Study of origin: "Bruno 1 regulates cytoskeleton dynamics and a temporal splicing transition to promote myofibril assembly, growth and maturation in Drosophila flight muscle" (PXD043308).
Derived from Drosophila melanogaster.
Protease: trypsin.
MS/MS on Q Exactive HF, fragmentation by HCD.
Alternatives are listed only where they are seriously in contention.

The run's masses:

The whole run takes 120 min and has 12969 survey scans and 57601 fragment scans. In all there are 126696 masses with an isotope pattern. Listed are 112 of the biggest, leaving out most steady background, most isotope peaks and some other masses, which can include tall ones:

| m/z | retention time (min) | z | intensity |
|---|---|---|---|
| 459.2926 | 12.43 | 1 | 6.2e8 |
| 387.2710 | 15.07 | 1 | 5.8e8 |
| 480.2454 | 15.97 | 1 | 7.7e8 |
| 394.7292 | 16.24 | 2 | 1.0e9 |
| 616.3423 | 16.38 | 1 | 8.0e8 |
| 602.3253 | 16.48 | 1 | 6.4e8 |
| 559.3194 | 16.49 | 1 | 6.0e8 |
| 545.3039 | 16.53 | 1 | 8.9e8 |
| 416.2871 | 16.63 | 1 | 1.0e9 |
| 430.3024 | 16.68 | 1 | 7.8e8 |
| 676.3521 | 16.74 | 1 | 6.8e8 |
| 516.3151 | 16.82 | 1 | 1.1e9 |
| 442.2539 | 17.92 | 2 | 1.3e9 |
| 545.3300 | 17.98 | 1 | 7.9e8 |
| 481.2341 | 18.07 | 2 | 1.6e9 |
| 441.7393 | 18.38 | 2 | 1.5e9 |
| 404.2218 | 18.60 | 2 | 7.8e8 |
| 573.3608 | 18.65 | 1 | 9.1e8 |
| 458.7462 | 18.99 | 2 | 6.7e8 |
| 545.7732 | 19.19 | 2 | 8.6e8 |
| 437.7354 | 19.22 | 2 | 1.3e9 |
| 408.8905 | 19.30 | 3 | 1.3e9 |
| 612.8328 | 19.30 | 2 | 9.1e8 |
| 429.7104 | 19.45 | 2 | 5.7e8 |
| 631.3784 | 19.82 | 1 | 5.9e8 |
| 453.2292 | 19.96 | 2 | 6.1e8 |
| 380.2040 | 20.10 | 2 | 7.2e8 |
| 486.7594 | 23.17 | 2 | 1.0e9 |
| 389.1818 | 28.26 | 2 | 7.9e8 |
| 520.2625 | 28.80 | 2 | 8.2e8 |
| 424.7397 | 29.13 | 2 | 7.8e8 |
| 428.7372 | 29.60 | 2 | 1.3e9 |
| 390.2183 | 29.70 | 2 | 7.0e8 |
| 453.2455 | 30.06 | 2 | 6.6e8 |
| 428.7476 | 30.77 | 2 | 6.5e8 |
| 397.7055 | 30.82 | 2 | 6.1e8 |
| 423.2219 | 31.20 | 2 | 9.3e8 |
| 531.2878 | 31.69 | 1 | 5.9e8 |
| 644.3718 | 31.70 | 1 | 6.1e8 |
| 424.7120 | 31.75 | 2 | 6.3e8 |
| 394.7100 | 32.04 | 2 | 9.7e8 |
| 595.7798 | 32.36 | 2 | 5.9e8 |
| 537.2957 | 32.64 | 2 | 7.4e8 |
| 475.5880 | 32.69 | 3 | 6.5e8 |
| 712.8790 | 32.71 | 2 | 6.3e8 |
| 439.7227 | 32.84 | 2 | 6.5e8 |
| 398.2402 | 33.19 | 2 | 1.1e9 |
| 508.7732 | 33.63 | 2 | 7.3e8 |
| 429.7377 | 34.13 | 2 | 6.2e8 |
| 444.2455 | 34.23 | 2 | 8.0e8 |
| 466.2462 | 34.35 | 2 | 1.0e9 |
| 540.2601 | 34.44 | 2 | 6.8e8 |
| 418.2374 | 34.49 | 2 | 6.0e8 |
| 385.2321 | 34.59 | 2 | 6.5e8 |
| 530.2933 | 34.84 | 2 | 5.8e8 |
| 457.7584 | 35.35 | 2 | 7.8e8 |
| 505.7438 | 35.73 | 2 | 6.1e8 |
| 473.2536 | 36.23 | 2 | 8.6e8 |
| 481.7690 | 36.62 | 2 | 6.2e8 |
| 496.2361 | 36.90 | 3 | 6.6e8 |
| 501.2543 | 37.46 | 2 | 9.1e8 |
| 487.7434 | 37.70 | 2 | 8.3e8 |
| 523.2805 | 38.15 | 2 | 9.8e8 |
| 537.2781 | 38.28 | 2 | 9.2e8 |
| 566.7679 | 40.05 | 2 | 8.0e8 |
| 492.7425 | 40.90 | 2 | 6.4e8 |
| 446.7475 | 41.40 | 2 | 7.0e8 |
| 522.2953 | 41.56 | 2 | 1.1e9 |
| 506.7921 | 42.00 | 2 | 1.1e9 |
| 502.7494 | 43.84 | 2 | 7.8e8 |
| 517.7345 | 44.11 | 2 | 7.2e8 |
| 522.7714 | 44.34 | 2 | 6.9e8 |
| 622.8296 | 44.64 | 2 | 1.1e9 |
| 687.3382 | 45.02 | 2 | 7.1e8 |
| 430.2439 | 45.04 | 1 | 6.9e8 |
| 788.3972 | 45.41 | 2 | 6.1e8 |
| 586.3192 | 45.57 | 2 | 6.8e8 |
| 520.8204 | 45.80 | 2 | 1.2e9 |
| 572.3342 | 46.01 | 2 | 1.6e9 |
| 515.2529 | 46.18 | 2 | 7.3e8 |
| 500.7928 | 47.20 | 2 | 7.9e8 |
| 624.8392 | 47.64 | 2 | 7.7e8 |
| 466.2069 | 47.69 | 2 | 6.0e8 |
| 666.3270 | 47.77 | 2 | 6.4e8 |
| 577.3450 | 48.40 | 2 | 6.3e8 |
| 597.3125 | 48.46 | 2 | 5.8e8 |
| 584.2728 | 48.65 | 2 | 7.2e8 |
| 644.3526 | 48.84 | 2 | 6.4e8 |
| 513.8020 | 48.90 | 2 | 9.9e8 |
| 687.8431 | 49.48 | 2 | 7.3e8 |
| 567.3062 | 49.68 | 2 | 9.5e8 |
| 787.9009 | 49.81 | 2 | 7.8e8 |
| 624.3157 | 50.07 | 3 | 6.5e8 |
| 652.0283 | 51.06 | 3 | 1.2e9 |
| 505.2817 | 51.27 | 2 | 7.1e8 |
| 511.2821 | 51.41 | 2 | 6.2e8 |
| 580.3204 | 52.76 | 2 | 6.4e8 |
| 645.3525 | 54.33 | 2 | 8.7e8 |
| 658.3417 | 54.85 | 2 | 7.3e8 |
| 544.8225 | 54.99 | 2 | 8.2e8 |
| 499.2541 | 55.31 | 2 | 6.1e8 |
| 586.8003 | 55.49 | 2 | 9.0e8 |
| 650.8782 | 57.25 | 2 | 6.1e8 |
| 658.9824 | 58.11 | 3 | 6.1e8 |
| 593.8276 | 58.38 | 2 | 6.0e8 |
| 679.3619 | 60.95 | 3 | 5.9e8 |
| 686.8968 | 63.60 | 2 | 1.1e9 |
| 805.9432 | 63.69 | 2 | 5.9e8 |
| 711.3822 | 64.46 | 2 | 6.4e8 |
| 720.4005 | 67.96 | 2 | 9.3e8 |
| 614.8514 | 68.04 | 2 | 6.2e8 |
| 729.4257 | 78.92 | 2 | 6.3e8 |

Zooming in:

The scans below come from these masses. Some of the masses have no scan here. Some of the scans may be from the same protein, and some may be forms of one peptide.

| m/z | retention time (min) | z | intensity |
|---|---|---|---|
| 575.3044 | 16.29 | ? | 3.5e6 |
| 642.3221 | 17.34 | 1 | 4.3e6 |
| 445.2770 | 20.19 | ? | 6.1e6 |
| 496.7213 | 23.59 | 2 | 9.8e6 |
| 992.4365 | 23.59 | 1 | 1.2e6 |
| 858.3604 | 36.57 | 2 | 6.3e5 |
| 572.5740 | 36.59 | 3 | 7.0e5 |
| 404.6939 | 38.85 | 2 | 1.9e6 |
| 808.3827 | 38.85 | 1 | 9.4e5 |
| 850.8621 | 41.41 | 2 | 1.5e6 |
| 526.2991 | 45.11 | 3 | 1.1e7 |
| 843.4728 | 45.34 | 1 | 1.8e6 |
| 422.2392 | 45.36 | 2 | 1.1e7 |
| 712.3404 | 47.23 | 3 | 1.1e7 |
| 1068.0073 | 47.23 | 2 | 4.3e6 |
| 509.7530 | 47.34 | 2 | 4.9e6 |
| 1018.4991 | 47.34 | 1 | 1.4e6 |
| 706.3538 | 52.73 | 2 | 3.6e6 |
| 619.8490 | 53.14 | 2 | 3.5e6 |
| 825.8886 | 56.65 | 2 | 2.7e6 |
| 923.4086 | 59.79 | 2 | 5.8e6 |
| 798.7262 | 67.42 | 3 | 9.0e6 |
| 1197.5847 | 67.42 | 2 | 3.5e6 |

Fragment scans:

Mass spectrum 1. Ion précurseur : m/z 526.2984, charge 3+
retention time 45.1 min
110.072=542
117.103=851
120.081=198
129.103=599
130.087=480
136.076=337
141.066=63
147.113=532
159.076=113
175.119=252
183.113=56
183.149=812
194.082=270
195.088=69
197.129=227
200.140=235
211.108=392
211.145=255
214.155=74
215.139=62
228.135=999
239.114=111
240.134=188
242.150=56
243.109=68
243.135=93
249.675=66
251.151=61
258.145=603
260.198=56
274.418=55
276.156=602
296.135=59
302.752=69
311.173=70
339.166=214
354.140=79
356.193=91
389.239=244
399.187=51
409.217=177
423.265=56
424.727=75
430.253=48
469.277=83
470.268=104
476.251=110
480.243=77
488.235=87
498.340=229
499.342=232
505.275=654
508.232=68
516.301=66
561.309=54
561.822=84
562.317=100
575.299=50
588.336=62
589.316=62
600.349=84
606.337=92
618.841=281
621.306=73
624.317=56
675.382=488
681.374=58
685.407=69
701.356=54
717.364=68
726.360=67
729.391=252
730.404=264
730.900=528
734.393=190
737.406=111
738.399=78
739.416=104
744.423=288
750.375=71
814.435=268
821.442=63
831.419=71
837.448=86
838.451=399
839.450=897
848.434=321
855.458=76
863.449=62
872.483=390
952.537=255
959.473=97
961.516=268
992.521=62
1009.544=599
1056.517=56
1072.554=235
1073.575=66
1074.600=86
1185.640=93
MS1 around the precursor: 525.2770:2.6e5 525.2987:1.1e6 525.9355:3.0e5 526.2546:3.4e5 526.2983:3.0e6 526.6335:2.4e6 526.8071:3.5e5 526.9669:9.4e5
Peptide candidates:
1) VQLNIHQNQLIEK: 0.99
Fragment annotation: {"b2+": 228.135, "y8++": 505.275, "y2-H2O+": 258.145, "y2+": 276.156, "y1-H2O+": 129.103, "y8+": 1009.544, "imm. H": 110.072, "y1+": 147.113, "y12-NH3++": 730.900, "y11++": 675.382, "y1-NH3+": 130.087, "b2-NH3+": 211.108, "y7+": 872.483, "y6+": 744.423, "y10++": 618.841, "y12-H2O++": 730.404, "y3+": 389.239, "a2+": 200.140, "y12++": 739.416, "internal IE": 243.135, "internal QLN": 356.193, "y9++": 561.822, "internal QLNI": 469.277, "y7-NH3+": 855.458, "internal QL-CO": 214.155, "internal QN": 243.109, "y8-NH3+": 992.521, "internal IE-CO": 215.139, "internal IH": 251.151, "internal QL": 242.150}

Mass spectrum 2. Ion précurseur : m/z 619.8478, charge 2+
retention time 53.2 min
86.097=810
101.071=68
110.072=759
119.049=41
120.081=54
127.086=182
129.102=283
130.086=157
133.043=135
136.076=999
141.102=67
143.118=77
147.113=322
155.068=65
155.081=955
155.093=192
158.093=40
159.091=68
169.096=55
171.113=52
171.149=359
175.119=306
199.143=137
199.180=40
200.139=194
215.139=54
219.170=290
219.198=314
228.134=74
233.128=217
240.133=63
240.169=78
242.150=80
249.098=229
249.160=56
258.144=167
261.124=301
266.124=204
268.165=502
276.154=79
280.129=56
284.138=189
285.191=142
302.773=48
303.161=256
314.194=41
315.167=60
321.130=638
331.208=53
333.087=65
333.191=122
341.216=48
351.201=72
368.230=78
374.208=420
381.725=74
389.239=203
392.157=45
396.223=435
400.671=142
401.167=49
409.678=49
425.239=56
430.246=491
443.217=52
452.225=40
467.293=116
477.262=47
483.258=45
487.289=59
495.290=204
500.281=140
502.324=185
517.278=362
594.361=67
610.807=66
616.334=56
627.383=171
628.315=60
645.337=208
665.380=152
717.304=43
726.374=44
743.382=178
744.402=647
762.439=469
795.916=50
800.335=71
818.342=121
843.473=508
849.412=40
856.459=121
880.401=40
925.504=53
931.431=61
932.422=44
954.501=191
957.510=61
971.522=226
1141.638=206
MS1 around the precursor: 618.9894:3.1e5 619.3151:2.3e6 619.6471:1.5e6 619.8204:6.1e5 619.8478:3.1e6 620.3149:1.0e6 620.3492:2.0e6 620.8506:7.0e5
Peptide candidates:
1) PGLQVVQSPWK: 0.99
Fragment annotation: {"b2+": 155.081, "imm. L/I": 86.097, "y6+": 744.402, "y7+": 843.473, "b3+": 268.165, "y3+": 430.246, "b4+": 396.223, "y4+": 517.278, "y1+": 147.113, "y1-H2O+": 129.102, "y8+": 971.522, "y5+": 645.337, "y10+": 1141.638, "b5+": 495.290, "y8-NH3+": 954.501, "a2+": 127.086, "y1-NH3+": 130.086, "y2+": 333.191, "a4+": 368.230, "a3+": 240.169, "imm. Q": 101.071, "imm. W": 159.091, "b6+": 594.361, "y5-NH3+": 628.315, "internal VQS": 315.167, "internal LQV": 341.216, "y8-H2O++": 477.262}

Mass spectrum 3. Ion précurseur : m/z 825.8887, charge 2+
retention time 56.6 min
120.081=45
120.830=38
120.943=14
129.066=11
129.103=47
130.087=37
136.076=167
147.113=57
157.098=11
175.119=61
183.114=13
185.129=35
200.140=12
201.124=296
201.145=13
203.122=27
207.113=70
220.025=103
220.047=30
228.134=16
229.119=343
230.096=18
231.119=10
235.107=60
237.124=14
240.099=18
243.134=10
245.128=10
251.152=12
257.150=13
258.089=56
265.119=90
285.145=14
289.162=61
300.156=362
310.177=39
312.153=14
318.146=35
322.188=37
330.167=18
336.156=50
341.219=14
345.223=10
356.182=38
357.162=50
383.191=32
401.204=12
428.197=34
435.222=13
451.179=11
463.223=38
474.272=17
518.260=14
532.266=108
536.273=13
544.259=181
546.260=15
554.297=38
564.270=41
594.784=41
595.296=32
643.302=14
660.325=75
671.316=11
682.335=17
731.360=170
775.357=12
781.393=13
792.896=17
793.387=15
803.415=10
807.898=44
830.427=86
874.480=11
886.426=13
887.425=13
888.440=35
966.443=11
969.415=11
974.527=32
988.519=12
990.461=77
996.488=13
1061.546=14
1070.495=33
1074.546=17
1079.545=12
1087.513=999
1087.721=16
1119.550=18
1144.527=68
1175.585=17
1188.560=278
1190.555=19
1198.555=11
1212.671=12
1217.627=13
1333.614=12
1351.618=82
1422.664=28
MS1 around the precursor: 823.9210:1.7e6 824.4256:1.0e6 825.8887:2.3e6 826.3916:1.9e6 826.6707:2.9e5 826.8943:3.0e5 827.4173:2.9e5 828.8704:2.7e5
Peptide candidates:
1) DLAYTPC[Carbamidomethyl]VAQGWGGR: 0.99
Fragment annotation: {"y10+": 1087.513, "b3+": 300.156, "b2+": 229.119, "a2+": 201.124, "y11+": 1188.560, "y10++": 544.259, "y7+": 731.360, "imm. Y": 136.076, "y5+": 532.266, "internal YT": 265.119, "y8+": 830.427, "y12+": 1351.618, "y9+": 990.461, "y6+": 660.325, "internal AY-CO": 207.113, "y1+": 175.119, "y3+": 289.162, "internal AY": 235.107, "internal PC[Carbamidomethyl]": 258.089, "internal PC[Carbamidomethyl]V": 357.162, "internal AYT": 336.156, "y11++": 594.784, "b5+": 564.270, "b4+": 463.223, "internal AYT-H2O": 318.146, "internal LA": 185.129, "internal PC[Carbamidomethyl]VA": 428.197, "y10-NH3+": 1070.495, "y13+": 1422.664, "internal PC[Carbamidomethyl]-CO": 230.096, "b5-H2O+": 546.260, "internal YT-CO": 237.124, "a4+": 435.222, "a5+": 536.273, "y12-H2O+": 1333.614}

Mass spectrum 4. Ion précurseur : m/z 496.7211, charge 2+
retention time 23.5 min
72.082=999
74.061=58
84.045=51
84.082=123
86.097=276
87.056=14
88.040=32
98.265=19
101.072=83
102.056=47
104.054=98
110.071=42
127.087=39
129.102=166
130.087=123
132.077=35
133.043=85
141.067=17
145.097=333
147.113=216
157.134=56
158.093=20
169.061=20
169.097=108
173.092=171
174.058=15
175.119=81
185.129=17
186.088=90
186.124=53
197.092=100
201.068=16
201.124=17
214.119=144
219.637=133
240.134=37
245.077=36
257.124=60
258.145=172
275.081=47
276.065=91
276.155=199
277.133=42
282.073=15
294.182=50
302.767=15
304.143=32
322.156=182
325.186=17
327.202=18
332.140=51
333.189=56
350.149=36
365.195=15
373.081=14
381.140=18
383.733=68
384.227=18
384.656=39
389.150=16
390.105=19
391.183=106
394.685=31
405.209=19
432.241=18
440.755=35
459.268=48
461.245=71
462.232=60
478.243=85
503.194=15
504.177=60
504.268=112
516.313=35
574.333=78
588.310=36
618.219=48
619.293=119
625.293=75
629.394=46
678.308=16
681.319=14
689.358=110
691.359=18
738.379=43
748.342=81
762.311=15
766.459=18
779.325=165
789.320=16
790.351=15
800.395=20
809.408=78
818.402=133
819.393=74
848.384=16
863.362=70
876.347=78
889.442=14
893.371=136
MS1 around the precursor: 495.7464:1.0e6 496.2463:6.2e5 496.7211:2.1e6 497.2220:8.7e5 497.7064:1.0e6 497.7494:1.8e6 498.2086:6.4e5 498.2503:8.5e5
Peptide candidates:
1) VNC[Carbamidomethyl]DLDEK: 0.99
Fragment annotation: {"imm. V": 72.082, "imm. L/I": 86.097, "y1+": 147.113, "y2+": 276.155, "y2-H2O+": 258.145, "y1-H2O+": 129.102, "y6+": 779.325, "b2+": 214.119, "y7+": 893.371, "y1-NH3+": 130.087, "imm. K-NH3": 84.082, "y5+": 619.293, "y4+": 504.268, "y3+": 391.183, "b2-NH3+": 197.092, "internal C[Carbamidomethyl]D": 276.065, "imm. C(cam)": 133.043, "y7-NH3+": 876.347, "internal C[Carbamidomethyl]DLD": 504.177, "a2+": 186.124, "imm. E-H2O": 84.045, "internal NC[Carbamidomethyl]": 275.081, "imm. E": 102.056, "internal DE": 245.077, "imm. D": 88.040, "internal NC[Carbamidomethyl]D": 390.105, "internal C[Carbamidomethyl]DL": 389.150, "internal NC[Carbamidomethyl]DL": 503.194, "imm. N": 87.056}

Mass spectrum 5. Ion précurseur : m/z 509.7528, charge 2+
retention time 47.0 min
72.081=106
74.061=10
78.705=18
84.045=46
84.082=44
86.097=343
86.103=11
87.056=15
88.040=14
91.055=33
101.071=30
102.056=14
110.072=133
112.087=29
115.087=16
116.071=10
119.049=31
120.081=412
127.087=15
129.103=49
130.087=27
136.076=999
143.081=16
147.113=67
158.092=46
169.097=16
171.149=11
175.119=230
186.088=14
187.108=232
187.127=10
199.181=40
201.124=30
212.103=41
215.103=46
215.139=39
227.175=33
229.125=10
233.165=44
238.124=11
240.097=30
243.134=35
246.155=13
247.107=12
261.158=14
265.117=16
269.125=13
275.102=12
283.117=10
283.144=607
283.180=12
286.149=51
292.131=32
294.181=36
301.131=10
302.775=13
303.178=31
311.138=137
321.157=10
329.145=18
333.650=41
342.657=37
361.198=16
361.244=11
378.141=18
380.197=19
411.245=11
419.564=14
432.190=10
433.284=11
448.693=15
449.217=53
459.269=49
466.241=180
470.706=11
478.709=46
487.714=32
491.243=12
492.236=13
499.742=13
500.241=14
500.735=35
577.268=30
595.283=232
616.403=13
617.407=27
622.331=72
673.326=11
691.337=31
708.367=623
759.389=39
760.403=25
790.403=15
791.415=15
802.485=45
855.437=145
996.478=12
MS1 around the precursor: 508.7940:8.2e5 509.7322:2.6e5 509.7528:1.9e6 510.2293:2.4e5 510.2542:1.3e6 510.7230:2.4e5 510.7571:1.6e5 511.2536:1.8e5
Peptide candidates:
1) YFLEYQR: 0.99
Fragment annotation: {"imm. Y": 136.076, "y5+": 708.367, "a2+": 283.144, "imm. F": 120.081, "imm. L/I": 86.097, "y4+": 595.283, "y1+": 175.119, "y3+": 466.241, "y6+": 855.437, "b2+": 311.138, "y3-NH3+": 449.217, "y2-NH3+": 286.149, "y1-NH3+": 158.092, "imm. E-H2O": 84.045, "internal FL-CO": 233.165, "internal LE-CO": 215.139, "internal LE": 243.134, "internal YQ": 292.131, "y2+": 303.178, "y5-NH3+": 691.337, "y4-H2O+": 577.268, "imm. Q": 101.071, "imm. R-NH3": 112.087, "internal FL": 261.158, "imm. E": 102.056}

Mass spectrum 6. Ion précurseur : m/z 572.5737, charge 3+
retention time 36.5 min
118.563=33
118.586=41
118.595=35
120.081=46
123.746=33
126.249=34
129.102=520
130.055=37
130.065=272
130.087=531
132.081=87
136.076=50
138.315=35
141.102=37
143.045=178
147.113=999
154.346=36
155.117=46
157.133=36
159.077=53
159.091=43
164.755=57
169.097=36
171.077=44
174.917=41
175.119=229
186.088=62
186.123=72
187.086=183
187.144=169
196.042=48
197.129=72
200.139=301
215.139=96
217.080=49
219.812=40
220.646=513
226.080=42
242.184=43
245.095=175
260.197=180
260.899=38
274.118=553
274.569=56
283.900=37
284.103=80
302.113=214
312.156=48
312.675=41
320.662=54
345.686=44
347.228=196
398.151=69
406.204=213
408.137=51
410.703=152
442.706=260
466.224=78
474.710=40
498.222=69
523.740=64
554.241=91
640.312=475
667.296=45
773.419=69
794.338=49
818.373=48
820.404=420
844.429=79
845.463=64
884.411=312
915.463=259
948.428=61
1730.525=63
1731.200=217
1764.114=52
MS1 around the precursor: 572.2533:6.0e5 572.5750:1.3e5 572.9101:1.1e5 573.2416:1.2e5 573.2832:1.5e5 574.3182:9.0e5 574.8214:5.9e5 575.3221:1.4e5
Peptide candidates:
1) DWTDANEPM[Oxidation]PHGSSR: 0.90
Fragment annotation: {"a2+": 274.118, "y6+": 640.312, "y8-CH4SO+": 820.404, "y8+": 884.411, "y8++": 442.706, "y1+": 175.119, "b2+": 302.113, "y4+": 406.204, "b2-H2O+": 284.103, "y9-H2O++": 498.222, "y6++": 320.662, "imm. W": 159.091}

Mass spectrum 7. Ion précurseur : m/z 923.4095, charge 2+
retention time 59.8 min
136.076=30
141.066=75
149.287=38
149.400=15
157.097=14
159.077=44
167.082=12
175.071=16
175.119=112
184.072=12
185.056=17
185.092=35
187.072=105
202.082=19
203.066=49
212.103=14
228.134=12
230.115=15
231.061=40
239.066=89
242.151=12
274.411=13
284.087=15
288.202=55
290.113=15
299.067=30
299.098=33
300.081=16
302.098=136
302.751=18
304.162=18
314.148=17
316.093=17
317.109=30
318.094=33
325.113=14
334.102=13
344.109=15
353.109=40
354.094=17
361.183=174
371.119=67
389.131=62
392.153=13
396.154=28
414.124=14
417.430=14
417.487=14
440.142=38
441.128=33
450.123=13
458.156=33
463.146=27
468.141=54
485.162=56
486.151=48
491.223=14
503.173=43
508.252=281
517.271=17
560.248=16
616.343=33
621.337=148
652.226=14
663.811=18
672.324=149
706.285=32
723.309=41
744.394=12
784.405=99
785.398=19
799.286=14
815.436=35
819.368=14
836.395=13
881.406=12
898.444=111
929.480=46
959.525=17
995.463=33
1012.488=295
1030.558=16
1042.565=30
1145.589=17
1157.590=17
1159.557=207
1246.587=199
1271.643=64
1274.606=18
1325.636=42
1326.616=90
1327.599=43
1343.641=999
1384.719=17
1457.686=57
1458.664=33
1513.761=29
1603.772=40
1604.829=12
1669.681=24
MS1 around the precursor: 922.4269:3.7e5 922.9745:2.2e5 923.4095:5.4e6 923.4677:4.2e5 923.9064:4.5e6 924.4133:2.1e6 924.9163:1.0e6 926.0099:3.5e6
Peptide candidates:
1) ADDSNPSFNNYIFGER: 0.99
Fragment annotation: {"y11+": 1343.641, "y8+": 1012.488, "y4+": 508.252, "y9+": 1159.557, "y10+": 1246.587, "y3+": 361.183, "y11++": 672.324, "y5+": 621.337, "b3+": 302.098, "y1+": 175.119, "y7+": 898.444, "b2+": 187.072, "y6+": 784.405, "y11-NH3+": 1326.616, "b4-H2O+": 371.119, "b4+": 389.131, "y12+": 1457.686, "b5-H2O+": 485.162, "internal DS": 203.066, "b5-NH3+": 486.151, "a2+": 159.077, "b5+": 503.173, "y11-H2O+": 1325.636, "internal PSFNNY": 723.309, "internal DD": 231.061, "internal PS": 185.092, "internal DSN-H2O": 299.098, "y8-NH3+": 995.463, "internal DDS": 318.094, "internal DSN": 317.109, "imm. Y": 136.076, "internal SN": 202.082, "y11-NH3++": 663.811, "y2+": 304.162, "internal DS-H2O": 185.056, "internal DDS-H2O": 300.081, "internal PSFNN": 560.248, "internal DS-CO": 175.071, "b3-H2O+": 284.087, "internal PS-CO": 157.097, "y4-NH3+": 491.223, "internal NP": 212.103, "internal PS-H2O": 167.082, "internal SN-H2O": 184.072}

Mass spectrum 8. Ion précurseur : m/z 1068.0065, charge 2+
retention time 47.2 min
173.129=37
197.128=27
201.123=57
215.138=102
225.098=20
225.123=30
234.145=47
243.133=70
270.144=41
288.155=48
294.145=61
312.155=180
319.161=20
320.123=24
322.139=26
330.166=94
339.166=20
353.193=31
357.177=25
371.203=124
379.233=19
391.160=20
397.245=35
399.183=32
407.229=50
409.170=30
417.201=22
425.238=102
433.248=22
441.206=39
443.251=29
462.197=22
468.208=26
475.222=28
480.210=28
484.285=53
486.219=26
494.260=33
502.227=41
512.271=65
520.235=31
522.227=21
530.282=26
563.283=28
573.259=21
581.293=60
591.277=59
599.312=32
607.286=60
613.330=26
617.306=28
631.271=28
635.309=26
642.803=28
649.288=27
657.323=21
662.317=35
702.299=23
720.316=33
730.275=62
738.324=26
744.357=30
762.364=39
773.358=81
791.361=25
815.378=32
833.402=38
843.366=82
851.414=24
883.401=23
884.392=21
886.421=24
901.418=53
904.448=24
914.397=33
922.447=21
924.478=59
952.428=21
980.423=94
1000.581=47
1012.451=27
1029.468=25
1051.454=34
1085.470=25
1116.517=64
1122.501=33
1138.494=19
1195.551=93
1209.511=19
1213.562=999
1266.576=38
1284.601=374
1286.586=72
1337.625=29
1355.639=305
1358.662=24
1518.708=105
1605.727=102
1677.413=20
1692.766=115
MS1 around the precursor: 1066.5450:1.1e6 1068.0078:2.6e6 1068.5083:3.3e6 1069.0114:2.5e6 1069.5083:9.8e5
Peptide candidates:
1) EISLSSYAAPSQQC[Carbamidomethyl]EIHSK: 0.99
Fragment annotation: {"y10+": 1213.562, "y11+": 1284.601, "y12+": 1355.639, "b3-H2O+": 312.155, "y3+": 371.203, "y15+": 1692.766, "y13+": 1518.708, "a2+": 215.138, "y14+": 1605.727, "b4-H2O+": 425.238, "b3+": 330.166, "y10-H2O+": 1195.551, "y6+": 773.358, "b2+": 243.133, "b5-H2O+": 512.271, "y9+": 1116.517, "y10++": 607.286, "internal IS": 201.123, "y7+": 901.418, "y4+": 484.285, "internal SLS": 288.155, "y2+": 234.145, "internal SLS-H2O": 270.144, "b7-H2O+": 762.364, "internal PSQQ": 441.206, "b8-H2O+": 833.402, "y11-H2O+": 1266.576, "internal IS-CO": 173.129, "y3-H2O+": 353.193, "internal SSYA": 409.170, "b2-H2O+": 225.123, "b4+": 443.251, "y12-H2O+": 1337.625, "y11++": 642.803, "b6+": 617.306, "y8-NH3+": 1012.451, "b5+": 530.282, "y5+": 613.330, "internal SYA": 322.139, "y8+": 1029.468, "b8+": 851.414, "b9-H2O+": 904.448, "y7-H2O+": 883.401, "b9+": 922.447, "y7-NH3+": 884.392, "internal HS": 225.098}

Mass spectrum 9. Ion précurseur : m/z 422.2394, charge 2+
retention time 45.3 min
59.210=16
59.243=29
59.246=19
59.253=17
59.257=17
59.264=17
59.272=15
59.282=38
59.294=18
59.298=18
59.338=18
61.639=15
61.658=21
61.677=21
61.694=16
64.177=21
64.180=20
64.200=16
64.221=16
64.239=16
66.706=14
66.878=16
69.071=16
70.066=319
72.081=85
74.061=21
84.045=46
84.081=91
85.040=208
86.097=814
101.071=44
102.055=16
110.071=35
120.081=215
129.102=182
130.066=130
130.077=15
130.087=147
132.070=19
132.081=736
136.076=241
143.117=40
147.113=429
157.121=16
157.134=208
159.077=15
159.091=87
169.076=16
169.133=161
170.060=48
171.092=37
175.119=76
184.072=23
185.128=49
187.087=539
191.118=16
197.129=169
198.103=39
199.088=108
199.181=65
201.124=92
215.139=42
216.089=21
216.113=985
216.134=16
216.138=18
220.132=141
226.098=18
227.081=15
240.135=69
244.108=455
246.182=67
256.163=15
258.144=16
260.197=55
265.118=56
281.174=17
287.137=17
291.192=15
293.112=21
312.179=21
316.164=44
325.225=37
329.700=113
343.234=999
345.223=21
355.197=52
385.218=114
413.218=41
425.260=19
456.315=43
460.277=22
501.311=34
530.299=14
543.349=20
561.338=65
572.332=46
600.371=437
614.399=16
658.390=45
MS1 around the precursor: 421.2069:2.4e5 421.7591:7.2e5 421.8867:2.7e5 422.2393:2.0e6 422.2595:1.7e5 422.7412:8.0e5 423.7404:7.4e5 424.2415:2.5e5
Peptide candidates:
1) GWGSIPVK: 0.99
Fragment annotation: {"y3+": 343.234, "a2+": 216.113, "imm. L/I": 86.097, "b2+": 244.108, "y6+": 600.371, "y1+": 147.113, "imm. P": 70.066, "y1-H2O+": 129.102, "internal PV": 197.129, "internal PV-CO": 169.133, "y1-NH3+": 130.087, "y7-NH3++": 385.218, "internal SI": 201.124, "imm. K-NH3": 84.081, "imm. W": 159.091, "imm. V": 72.081, "internal GSI-H2O": 240.135, "y2+": 246.182, "internal GSIP": 355.197, "y4+": 456.315, "y3-H2O+": 325.225, "y5+": 543.349, "b2-H2O+": 226.098, "internal GSI": 258.144}

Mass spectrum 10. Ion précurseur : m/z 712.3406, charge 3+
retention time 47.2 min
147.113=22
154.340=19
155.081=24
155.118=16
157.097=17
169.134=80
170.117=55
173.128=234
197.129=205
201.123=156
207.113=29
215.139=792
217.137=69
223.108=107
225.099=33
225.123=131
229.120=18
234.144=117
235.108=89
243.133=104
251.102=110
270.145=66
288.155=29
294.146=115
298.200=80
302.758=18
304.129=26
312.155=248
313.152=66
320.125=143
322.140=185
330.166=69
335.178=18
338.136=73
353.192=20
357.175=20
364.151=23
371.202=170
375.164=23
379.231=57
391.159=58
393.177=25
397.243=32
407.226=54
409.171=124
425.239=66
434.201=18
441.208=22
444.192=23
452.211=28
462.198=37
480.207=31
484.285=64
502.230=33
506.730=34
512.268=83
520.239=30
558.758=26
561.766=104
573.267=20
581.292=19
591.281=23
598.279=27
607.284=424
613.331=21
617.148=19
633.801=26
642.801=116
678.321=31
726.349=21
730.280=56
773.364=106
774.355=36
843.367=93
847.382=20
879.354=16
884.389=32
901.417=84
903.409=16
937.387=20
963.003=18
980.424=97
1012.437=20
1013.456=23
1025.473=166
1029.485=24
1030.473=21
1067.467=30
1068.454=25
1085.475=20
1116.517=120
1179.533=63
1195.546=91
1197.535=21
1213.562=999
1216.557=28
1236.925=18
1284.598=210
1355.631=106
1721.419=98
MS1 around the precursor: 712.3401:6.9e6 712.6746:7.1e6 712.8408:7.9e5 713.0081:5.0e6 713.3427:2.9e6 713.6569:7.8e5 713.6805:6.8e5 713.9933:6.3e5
Same neutral mass as scan 8, at another charge and at about the same time. The peaks in common include that scan's y7+, y8+, y9+, y10+, y10++, y11+, y11++ and y12+.
Peptide candidates:
1) EISLSSYAAPSQQC[Carbamidomethyl]EIHSK: 0.99
Fragment annotation: {"y10+": 1213.562, "a2+": 215.139, "y10++": 607.284, "b3-H2O+": 312.155, "internal IS-CO": 173.128, "y11+": 1284.598, "internal SYA": 322.140, "y3+": 371.202, "internal IS": 201.123, "internal SSY-H2O": 320.125, "b2-H2O+": 225.123, "internal SSYA": 409.171, "y9+": 1116.517, "y2+": 234.144, "y11++": 642.801, "internal SY": 251.102, "internal SY-CO": 223.108, "y6+": 773.364, "y12+": 1355.631, "b2+": 243.133, "y10-H2O+": 1195.546, "internal YA": 235.108, "y7+": 901.417, "b5-H2O+": 512.268, "internal SSY": 338.136, "b3+": 330.166, "internal PSQ": 313.152, "b4-H2O+": 425.239, "internal SLS-H2O": 270.145, "y4+": 484.285, "internal PSQQC[Carbamidomethyl]E": 730.280, "y8-NH3++": 506.730, "internal HS": 225.099, "y7-NH3+": 884.389, "y12++": 678.321, "internal SLS": 288.155, "internal YA-CO": 207.113, "y10-H2O++": 598.279, "y9++": 558.758, "y11-H2O++": 633.801, "internal SYA-H2O": 304.129, "internal SYAA": 393.177, "y8+": 1029.485, "internal PSQQ": 441.208, "y1+": 147.113, "y5+": 613.331, "y8-NH3+": 1012.437, "y3-H2O+": 353.192}

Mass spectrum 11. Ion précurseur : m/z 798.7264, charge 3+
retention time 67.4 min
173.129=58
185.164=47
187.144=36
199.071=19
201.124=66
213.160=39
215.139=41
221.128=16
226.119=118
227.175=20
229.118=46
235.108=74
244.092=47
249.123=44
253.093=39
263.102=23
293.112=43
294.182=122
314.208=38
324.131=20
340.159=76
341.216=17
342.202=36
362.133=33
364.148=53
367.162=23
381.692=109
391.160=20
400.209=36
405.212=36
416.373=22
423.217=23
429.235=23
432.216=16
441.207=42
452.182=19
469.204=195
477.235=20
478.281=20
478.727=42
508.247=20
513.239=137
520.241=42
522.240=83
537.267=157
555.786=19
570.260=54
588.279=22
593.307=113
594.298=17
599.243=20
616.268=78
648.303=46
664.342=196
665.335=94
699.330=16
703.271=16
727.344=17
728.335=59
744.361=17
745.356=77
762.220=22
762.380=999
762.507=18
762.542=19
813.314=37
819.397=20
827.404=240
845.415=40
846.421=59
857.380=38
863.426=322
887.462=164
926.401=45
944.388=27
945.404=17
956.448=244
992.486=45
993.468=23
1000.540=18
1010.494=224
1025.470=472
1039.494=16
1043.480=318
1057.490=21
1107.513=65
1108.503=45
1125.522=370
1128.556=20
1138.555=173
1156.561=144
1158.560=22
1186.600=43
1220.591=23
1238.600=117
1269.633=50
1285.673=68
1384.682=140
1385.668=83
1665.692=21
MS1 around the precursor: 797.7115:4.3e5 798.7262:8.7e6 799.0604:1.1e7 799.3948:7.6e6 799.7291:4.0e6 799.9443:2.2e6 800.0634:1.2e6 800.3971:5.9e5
Peptide candidates:
1) VLQHDAYESLLDFTPQNEFK: 0.99
Fragment annotation: {"y6+": 762.380, "b9-H2O+": 1025.470, "y9+": 1125.522, "y7+": 863.426, "b9+": 1043.480, "b8+": 956.448, "b7+": 827.404, "y8+": 1010.494, "b6+": 664.342, "internal PQNE": 469.204, "b10-H2O+": 1138.555, "y4+": 537.267, "b10+": 1156.561, "b12+": 1384.682, "b9-H2O++": 513.239, "y2+": 294.182, "internal PQ": 226.119, "y10+": 1238.600, "b5+": 593.307, "y6++": 381.692, "b9++": 522.240, "internal PQNEF": 616.268, "y6-NH3+": 745.356, "internal PQN": 340.159, "internal AY": 235.108, "internal SL": 201.124, "y9-H2O+": 1107.513, "internal SL-CO": 173.129, "internal AYE": 364.148, "b11+": 1269.633, "a2+": 185.164, "internal NE": 244.092, "y5-NH3+": 648.303, "internal LD": 229.118, "y9-NH3+": 1108.503, "y8-H2O+": 992.486, "internal FT": 249.123, "internal YE": 293.112, "b8++": 478.727, "y4-NH3+": 520.241, "internal TPQN": 441.207, "y7-H2O+": 845.415, "b2+": 213.160, "internal HD": 253.093, "internal SLL": 314.208, "y3-H2O+": 405.212, "internal LLD": 342.202, "internal DF": 263.102, "y10-H2O+": 1220.591, "internal SLLD": 429.235, "y8-NH3+": 993.468, "internal LL": 227.175, "internal LDFT": 477.235, "internal HDA": 324.131, "internal NEF": 391.160, "b4+": 478.281, "y6-H2O+": 744.361, "b3+": 341.216, "internal FT-CO": 221.128, "y7++": 432.216}

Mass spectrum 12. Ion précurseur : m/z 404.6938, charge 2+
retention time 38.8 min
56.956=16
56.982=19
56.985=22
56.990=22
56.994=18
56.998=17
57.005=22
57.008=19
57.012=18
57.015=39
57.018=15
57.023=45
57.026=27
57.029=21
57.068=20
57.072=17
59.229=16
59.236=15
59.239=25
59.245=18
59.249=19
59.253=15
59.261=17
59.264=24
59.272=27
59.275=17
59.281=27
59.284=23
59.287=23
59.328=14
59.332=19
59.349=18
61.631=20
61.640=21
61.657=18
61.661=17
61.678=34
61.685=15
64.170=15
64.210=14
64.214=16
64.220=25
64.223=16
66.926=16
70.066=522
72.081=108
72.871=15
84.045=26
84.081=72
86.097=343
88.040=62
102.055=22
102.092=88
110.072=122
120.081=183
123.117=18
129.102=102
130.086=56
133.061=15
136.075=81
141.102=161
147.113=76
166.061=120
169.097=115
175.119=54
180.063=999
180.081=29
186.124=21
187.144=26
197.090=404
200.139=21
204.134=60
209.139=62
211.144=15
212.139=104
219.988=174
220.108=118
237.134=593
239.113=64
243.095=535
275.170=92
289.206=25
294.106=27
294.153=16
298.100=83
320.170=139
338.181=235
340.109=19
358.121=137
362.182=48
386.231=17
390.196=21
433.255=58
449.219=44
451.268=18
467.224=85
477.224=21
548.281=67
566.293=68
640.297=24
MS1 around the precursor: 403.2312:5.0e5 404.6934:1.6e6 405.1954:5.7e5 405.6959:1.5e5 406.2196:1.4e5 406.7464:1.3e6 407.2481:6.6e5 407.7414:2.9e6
Peptide candidates:
1) PAYSDAGK: 0.85
2) another sequence or form: 0.15
Fragment annotation: {"imm. P": 70.066, "a2+": 141.102, "b2+": 169.097, "y1-H2O+": 129.102, "y3+": 275.170, "imm. Y": 136.075, "y1+": 147.113, "imm. K-NH3": 84.081, "imm. D": 88.040, "y2+": 204.134, "y1-NH3+": 130.086, "y6+": 640.297, "y4+": 390.196, "y2-H2O+": 186.124, "y5+": 477.224}

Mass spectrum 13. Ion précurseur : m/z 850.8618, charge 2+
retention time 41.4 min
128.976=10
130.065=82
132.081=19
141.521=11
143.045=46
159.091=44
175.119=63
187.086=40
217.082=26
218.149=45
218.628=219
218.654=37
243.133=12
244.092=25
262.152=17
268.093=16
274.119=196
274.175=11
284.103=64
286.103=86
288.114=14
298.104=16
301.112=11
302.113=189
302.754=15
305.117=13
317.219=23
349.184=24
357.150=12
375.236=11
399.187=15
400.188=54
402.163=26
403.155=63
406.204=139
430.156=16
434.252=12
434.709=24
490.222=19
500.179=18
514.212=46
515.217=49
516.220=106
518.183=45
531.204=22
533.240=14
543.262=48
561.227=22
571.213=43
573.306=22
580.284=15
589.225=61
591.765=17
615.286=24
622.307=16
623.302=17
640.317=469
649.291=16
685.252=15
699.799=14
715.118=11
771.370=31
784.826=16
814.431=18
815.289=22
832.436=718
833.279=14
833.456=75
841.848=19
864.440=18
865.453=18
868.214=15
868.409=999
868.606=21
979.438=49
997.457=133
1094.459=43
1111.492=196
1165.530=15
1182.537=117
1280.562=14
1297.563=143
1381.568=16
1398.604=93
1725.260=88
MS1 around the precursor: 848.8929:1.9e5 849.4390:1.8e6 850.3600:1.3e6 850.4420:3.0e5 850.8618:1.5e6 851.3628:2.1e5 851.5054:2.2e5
Peptide candidates:
1) DWTDANEPMPHGSSR selected as M+1: 0.99
Fragment annotation: {"y8+": 868.409, "y6+": 640.317, "a2+": 274.119, "y10+": 1111.492, "b2+": 302.113, "y12+": 1297.563, "y4+": 406.204, "y9+": 997.457, "y11+": 1182.537, "y13+": 1398.604, "b2-H2O+": 284.103, "b3+": 403.155, "y1+": 175.119, "b5+": 589.225, "y9-H2O+": 979.438, "y5+": 543.262, "b4+": 518.183, "imm. W": 159.091, "b5-H2O+": 571.213, "y10-NH3+": 1094.459, "internal TDAN": 402.163, "internal TD": 217.082, "internal NE": 244.092, "y8++": 434.709, "y3+": 349.184, "a5+": 561.227, "b7-NH3+": 815.289, "parent-NH3++": 841.848, "y9-H2O++": 490.222, "b4-H2O+": 500.179, "y2+": 262.152, "y11++": 591.765, "internal DANE": 430.156, "y6-H2O+": 622.307, "y12++": 649.291, "y13-NH3+": 1381.568, "b6-H2O+": 685.252, "y13++": 699.799, "internal DAN": 301.112}

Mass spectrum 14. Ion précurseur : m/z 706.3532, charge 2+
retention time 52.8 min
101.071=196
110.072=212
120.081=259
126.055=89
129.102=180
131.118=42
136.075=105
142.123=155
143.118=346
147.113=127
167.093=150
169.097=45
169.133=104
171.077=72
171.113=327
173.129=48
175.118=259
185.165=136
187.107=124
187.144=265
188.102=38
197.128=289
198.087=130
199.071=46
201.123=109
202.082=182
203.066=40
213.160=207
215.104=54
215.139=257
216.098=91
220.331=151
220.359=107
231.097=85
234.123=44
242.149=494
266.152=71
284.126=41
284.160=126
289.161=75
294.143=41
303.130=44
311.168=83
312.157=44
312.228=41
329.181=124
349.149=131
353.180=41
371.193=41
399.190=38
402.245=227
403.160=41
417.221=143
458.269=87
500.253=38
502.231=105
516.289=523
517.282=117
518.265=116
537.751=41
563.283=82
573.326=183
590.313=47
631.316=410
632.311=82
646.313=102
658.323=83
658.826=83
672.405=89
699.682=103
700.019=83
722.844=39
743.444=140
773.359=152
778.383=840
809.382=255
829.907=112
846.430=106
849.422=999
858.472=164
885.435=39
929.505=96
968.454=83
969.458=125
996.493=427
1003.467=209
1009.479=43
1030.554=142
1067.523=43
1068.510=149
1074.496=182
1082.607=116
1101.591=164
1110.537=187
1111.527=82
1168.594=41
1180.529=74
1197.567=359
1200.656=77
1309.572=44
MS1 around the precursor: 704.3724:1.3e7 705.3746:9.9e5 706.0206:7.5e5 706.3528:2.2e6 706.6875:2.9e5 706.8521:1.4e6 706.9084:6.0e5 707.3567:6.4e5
Peptide candidates:
1) LTSNFAFDVQNR: 0.99
Fragment annotation: {"y7+": 849.422, "y6+": 778.383, "y4+": 516.289, "y8+": 996.493, "y5+": 631.316, "y10+": 1197.567, "b2-H2O+": 197.128, "a2+": 187.144, "imm. F": 120.081, "y1+": 175.118, "b2+": 215.139, "imm. Q": 101.071, "y9+": 1110.537, "y3+": 417.221, "internal SNF": 349.149, "b3-H2O+": 284.160, "b5+": 563.283, "y2+": 289.161, "y10-NH3+": 1180.529, "internal TSN": 303.130, "b4-NH3+": 399.190}
Another precursor seems to contribute: LVVATADATLPVSR, charge 2, m/z 706.91; its peaks: b2+ 213.160, b3+ 312.228, y4+ 458.269, y6+ 672.405, y7+ 743.444, y8+ 858.472, y9+ 929.505, y10+ 1030.554, y11+ 1101.591, y12+ 1200.656

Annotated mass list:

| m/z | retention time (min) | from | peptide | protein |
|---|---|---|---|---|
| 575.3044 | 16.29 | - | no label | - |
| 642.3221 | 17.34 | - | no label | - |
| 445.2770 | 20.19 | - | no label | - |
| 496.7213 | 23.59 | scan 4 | VNC[Carbamidomethyl]DLDEK | Uncharacterized protein, isoform L (H9XVM9) |
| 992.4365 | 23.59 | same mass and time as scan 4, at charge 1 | VNC[Carbamidomethyl]DLDEK | Uncharacterized protein, isoform L (H9XVM9) |
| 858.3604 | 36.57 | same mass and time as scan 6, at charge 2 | DWTDANEPM[Oxidation]PHGSSR | Uncharacterized protein, isoform L (H9XVM9) |
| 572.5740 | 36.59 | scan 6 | DWTDANEPM[Oxidation]PHGSSR | Uncharacterized protein, isoform L (H9XVM9) |
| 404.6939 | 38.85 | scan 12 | PAYSDAGK | Uncharacterized protein, isoform L (H9XVM9) |
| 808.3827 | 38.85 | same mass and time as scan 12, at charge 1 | PAYSDAGK | Uncharacterized protein, isoform L (H9XVM9) |
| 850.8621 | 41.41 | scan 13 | DWTDANEPMPHGSSR selected as M+1 | Uncharacterized protein, isoform L (H9XVM9) |
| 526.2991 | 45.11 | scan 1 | VQLNIHQNQLIEK | Uncharacterized protein, isoform L (H9XVM9) |
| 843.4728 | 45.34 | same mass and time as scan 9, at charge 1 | GWGSIPVK | Uncharacterized protein, isoform L (H9XVM9) |
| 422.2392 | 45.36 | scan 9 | GWGSIPVK | Uncharacterized protein, isoform L (H9XVM9) |
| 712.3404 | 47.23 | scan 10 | EISLSSYAAPSQQC[Carbamidomethyl]EIHSK | Uncharacterized protein, isoform L (H9XVM9) |
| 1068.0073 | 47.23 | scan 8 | EISLSSYAAPSQQC[Carbamidomethyl]EIHSK | Uncharacterized protein, isoform L (H9XVM9) |
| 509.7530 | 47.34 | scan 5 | YFLEYQR | Uncharacterized protein, isoform L (H9XVM9) |
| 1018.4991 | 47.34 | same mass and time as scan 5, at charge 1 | YFLEYQR | Uncharacterized protein, isoform L (H9XVM9) |
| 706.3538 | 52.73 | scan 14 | LTSNFAFDVQNR | Uncharacterized protein, isoform L (H9XVM9) |
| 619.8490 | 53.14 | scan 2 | PGLQVVQSPWK | Uncharacterized protein, isoform L (H9XVM9) |
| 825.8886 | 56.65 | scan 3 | DLAYTPC[Carbamidomethyl]VAQGWGGR | Uncharacterized protein, isoform L (H9XVM9) |
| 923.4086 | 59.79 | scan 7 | ADDSNPSFNNYIFGER | Uncharacterized protein, isoform L (H9XVM9) |
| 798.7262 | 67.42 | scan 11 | VLQHDAYESLLDFTPQNEFK | Uncharacterized protein, isoform L (H9XVM9) |
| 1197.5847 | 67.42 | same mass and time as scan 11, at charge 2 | VLQHDAYESLLDFTPQNEFK | Uncharacterized protein, isoform L (H9XVM9) |

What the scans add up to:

- Scans 1, 2, 3, 4, 5, 6, 7, 8, 9, 10, 11, 12, 13 and 14: 12 peptides of Uncharacterized protein, isoform L (Dmel\CG1674, H9XVM9). These scans cover residues 444-451, 454-466, 470-480, 516-530, 552-566, 593-620, 630-636, 650-669, 678-685, 718-736 and 879-886 of its 905 residues.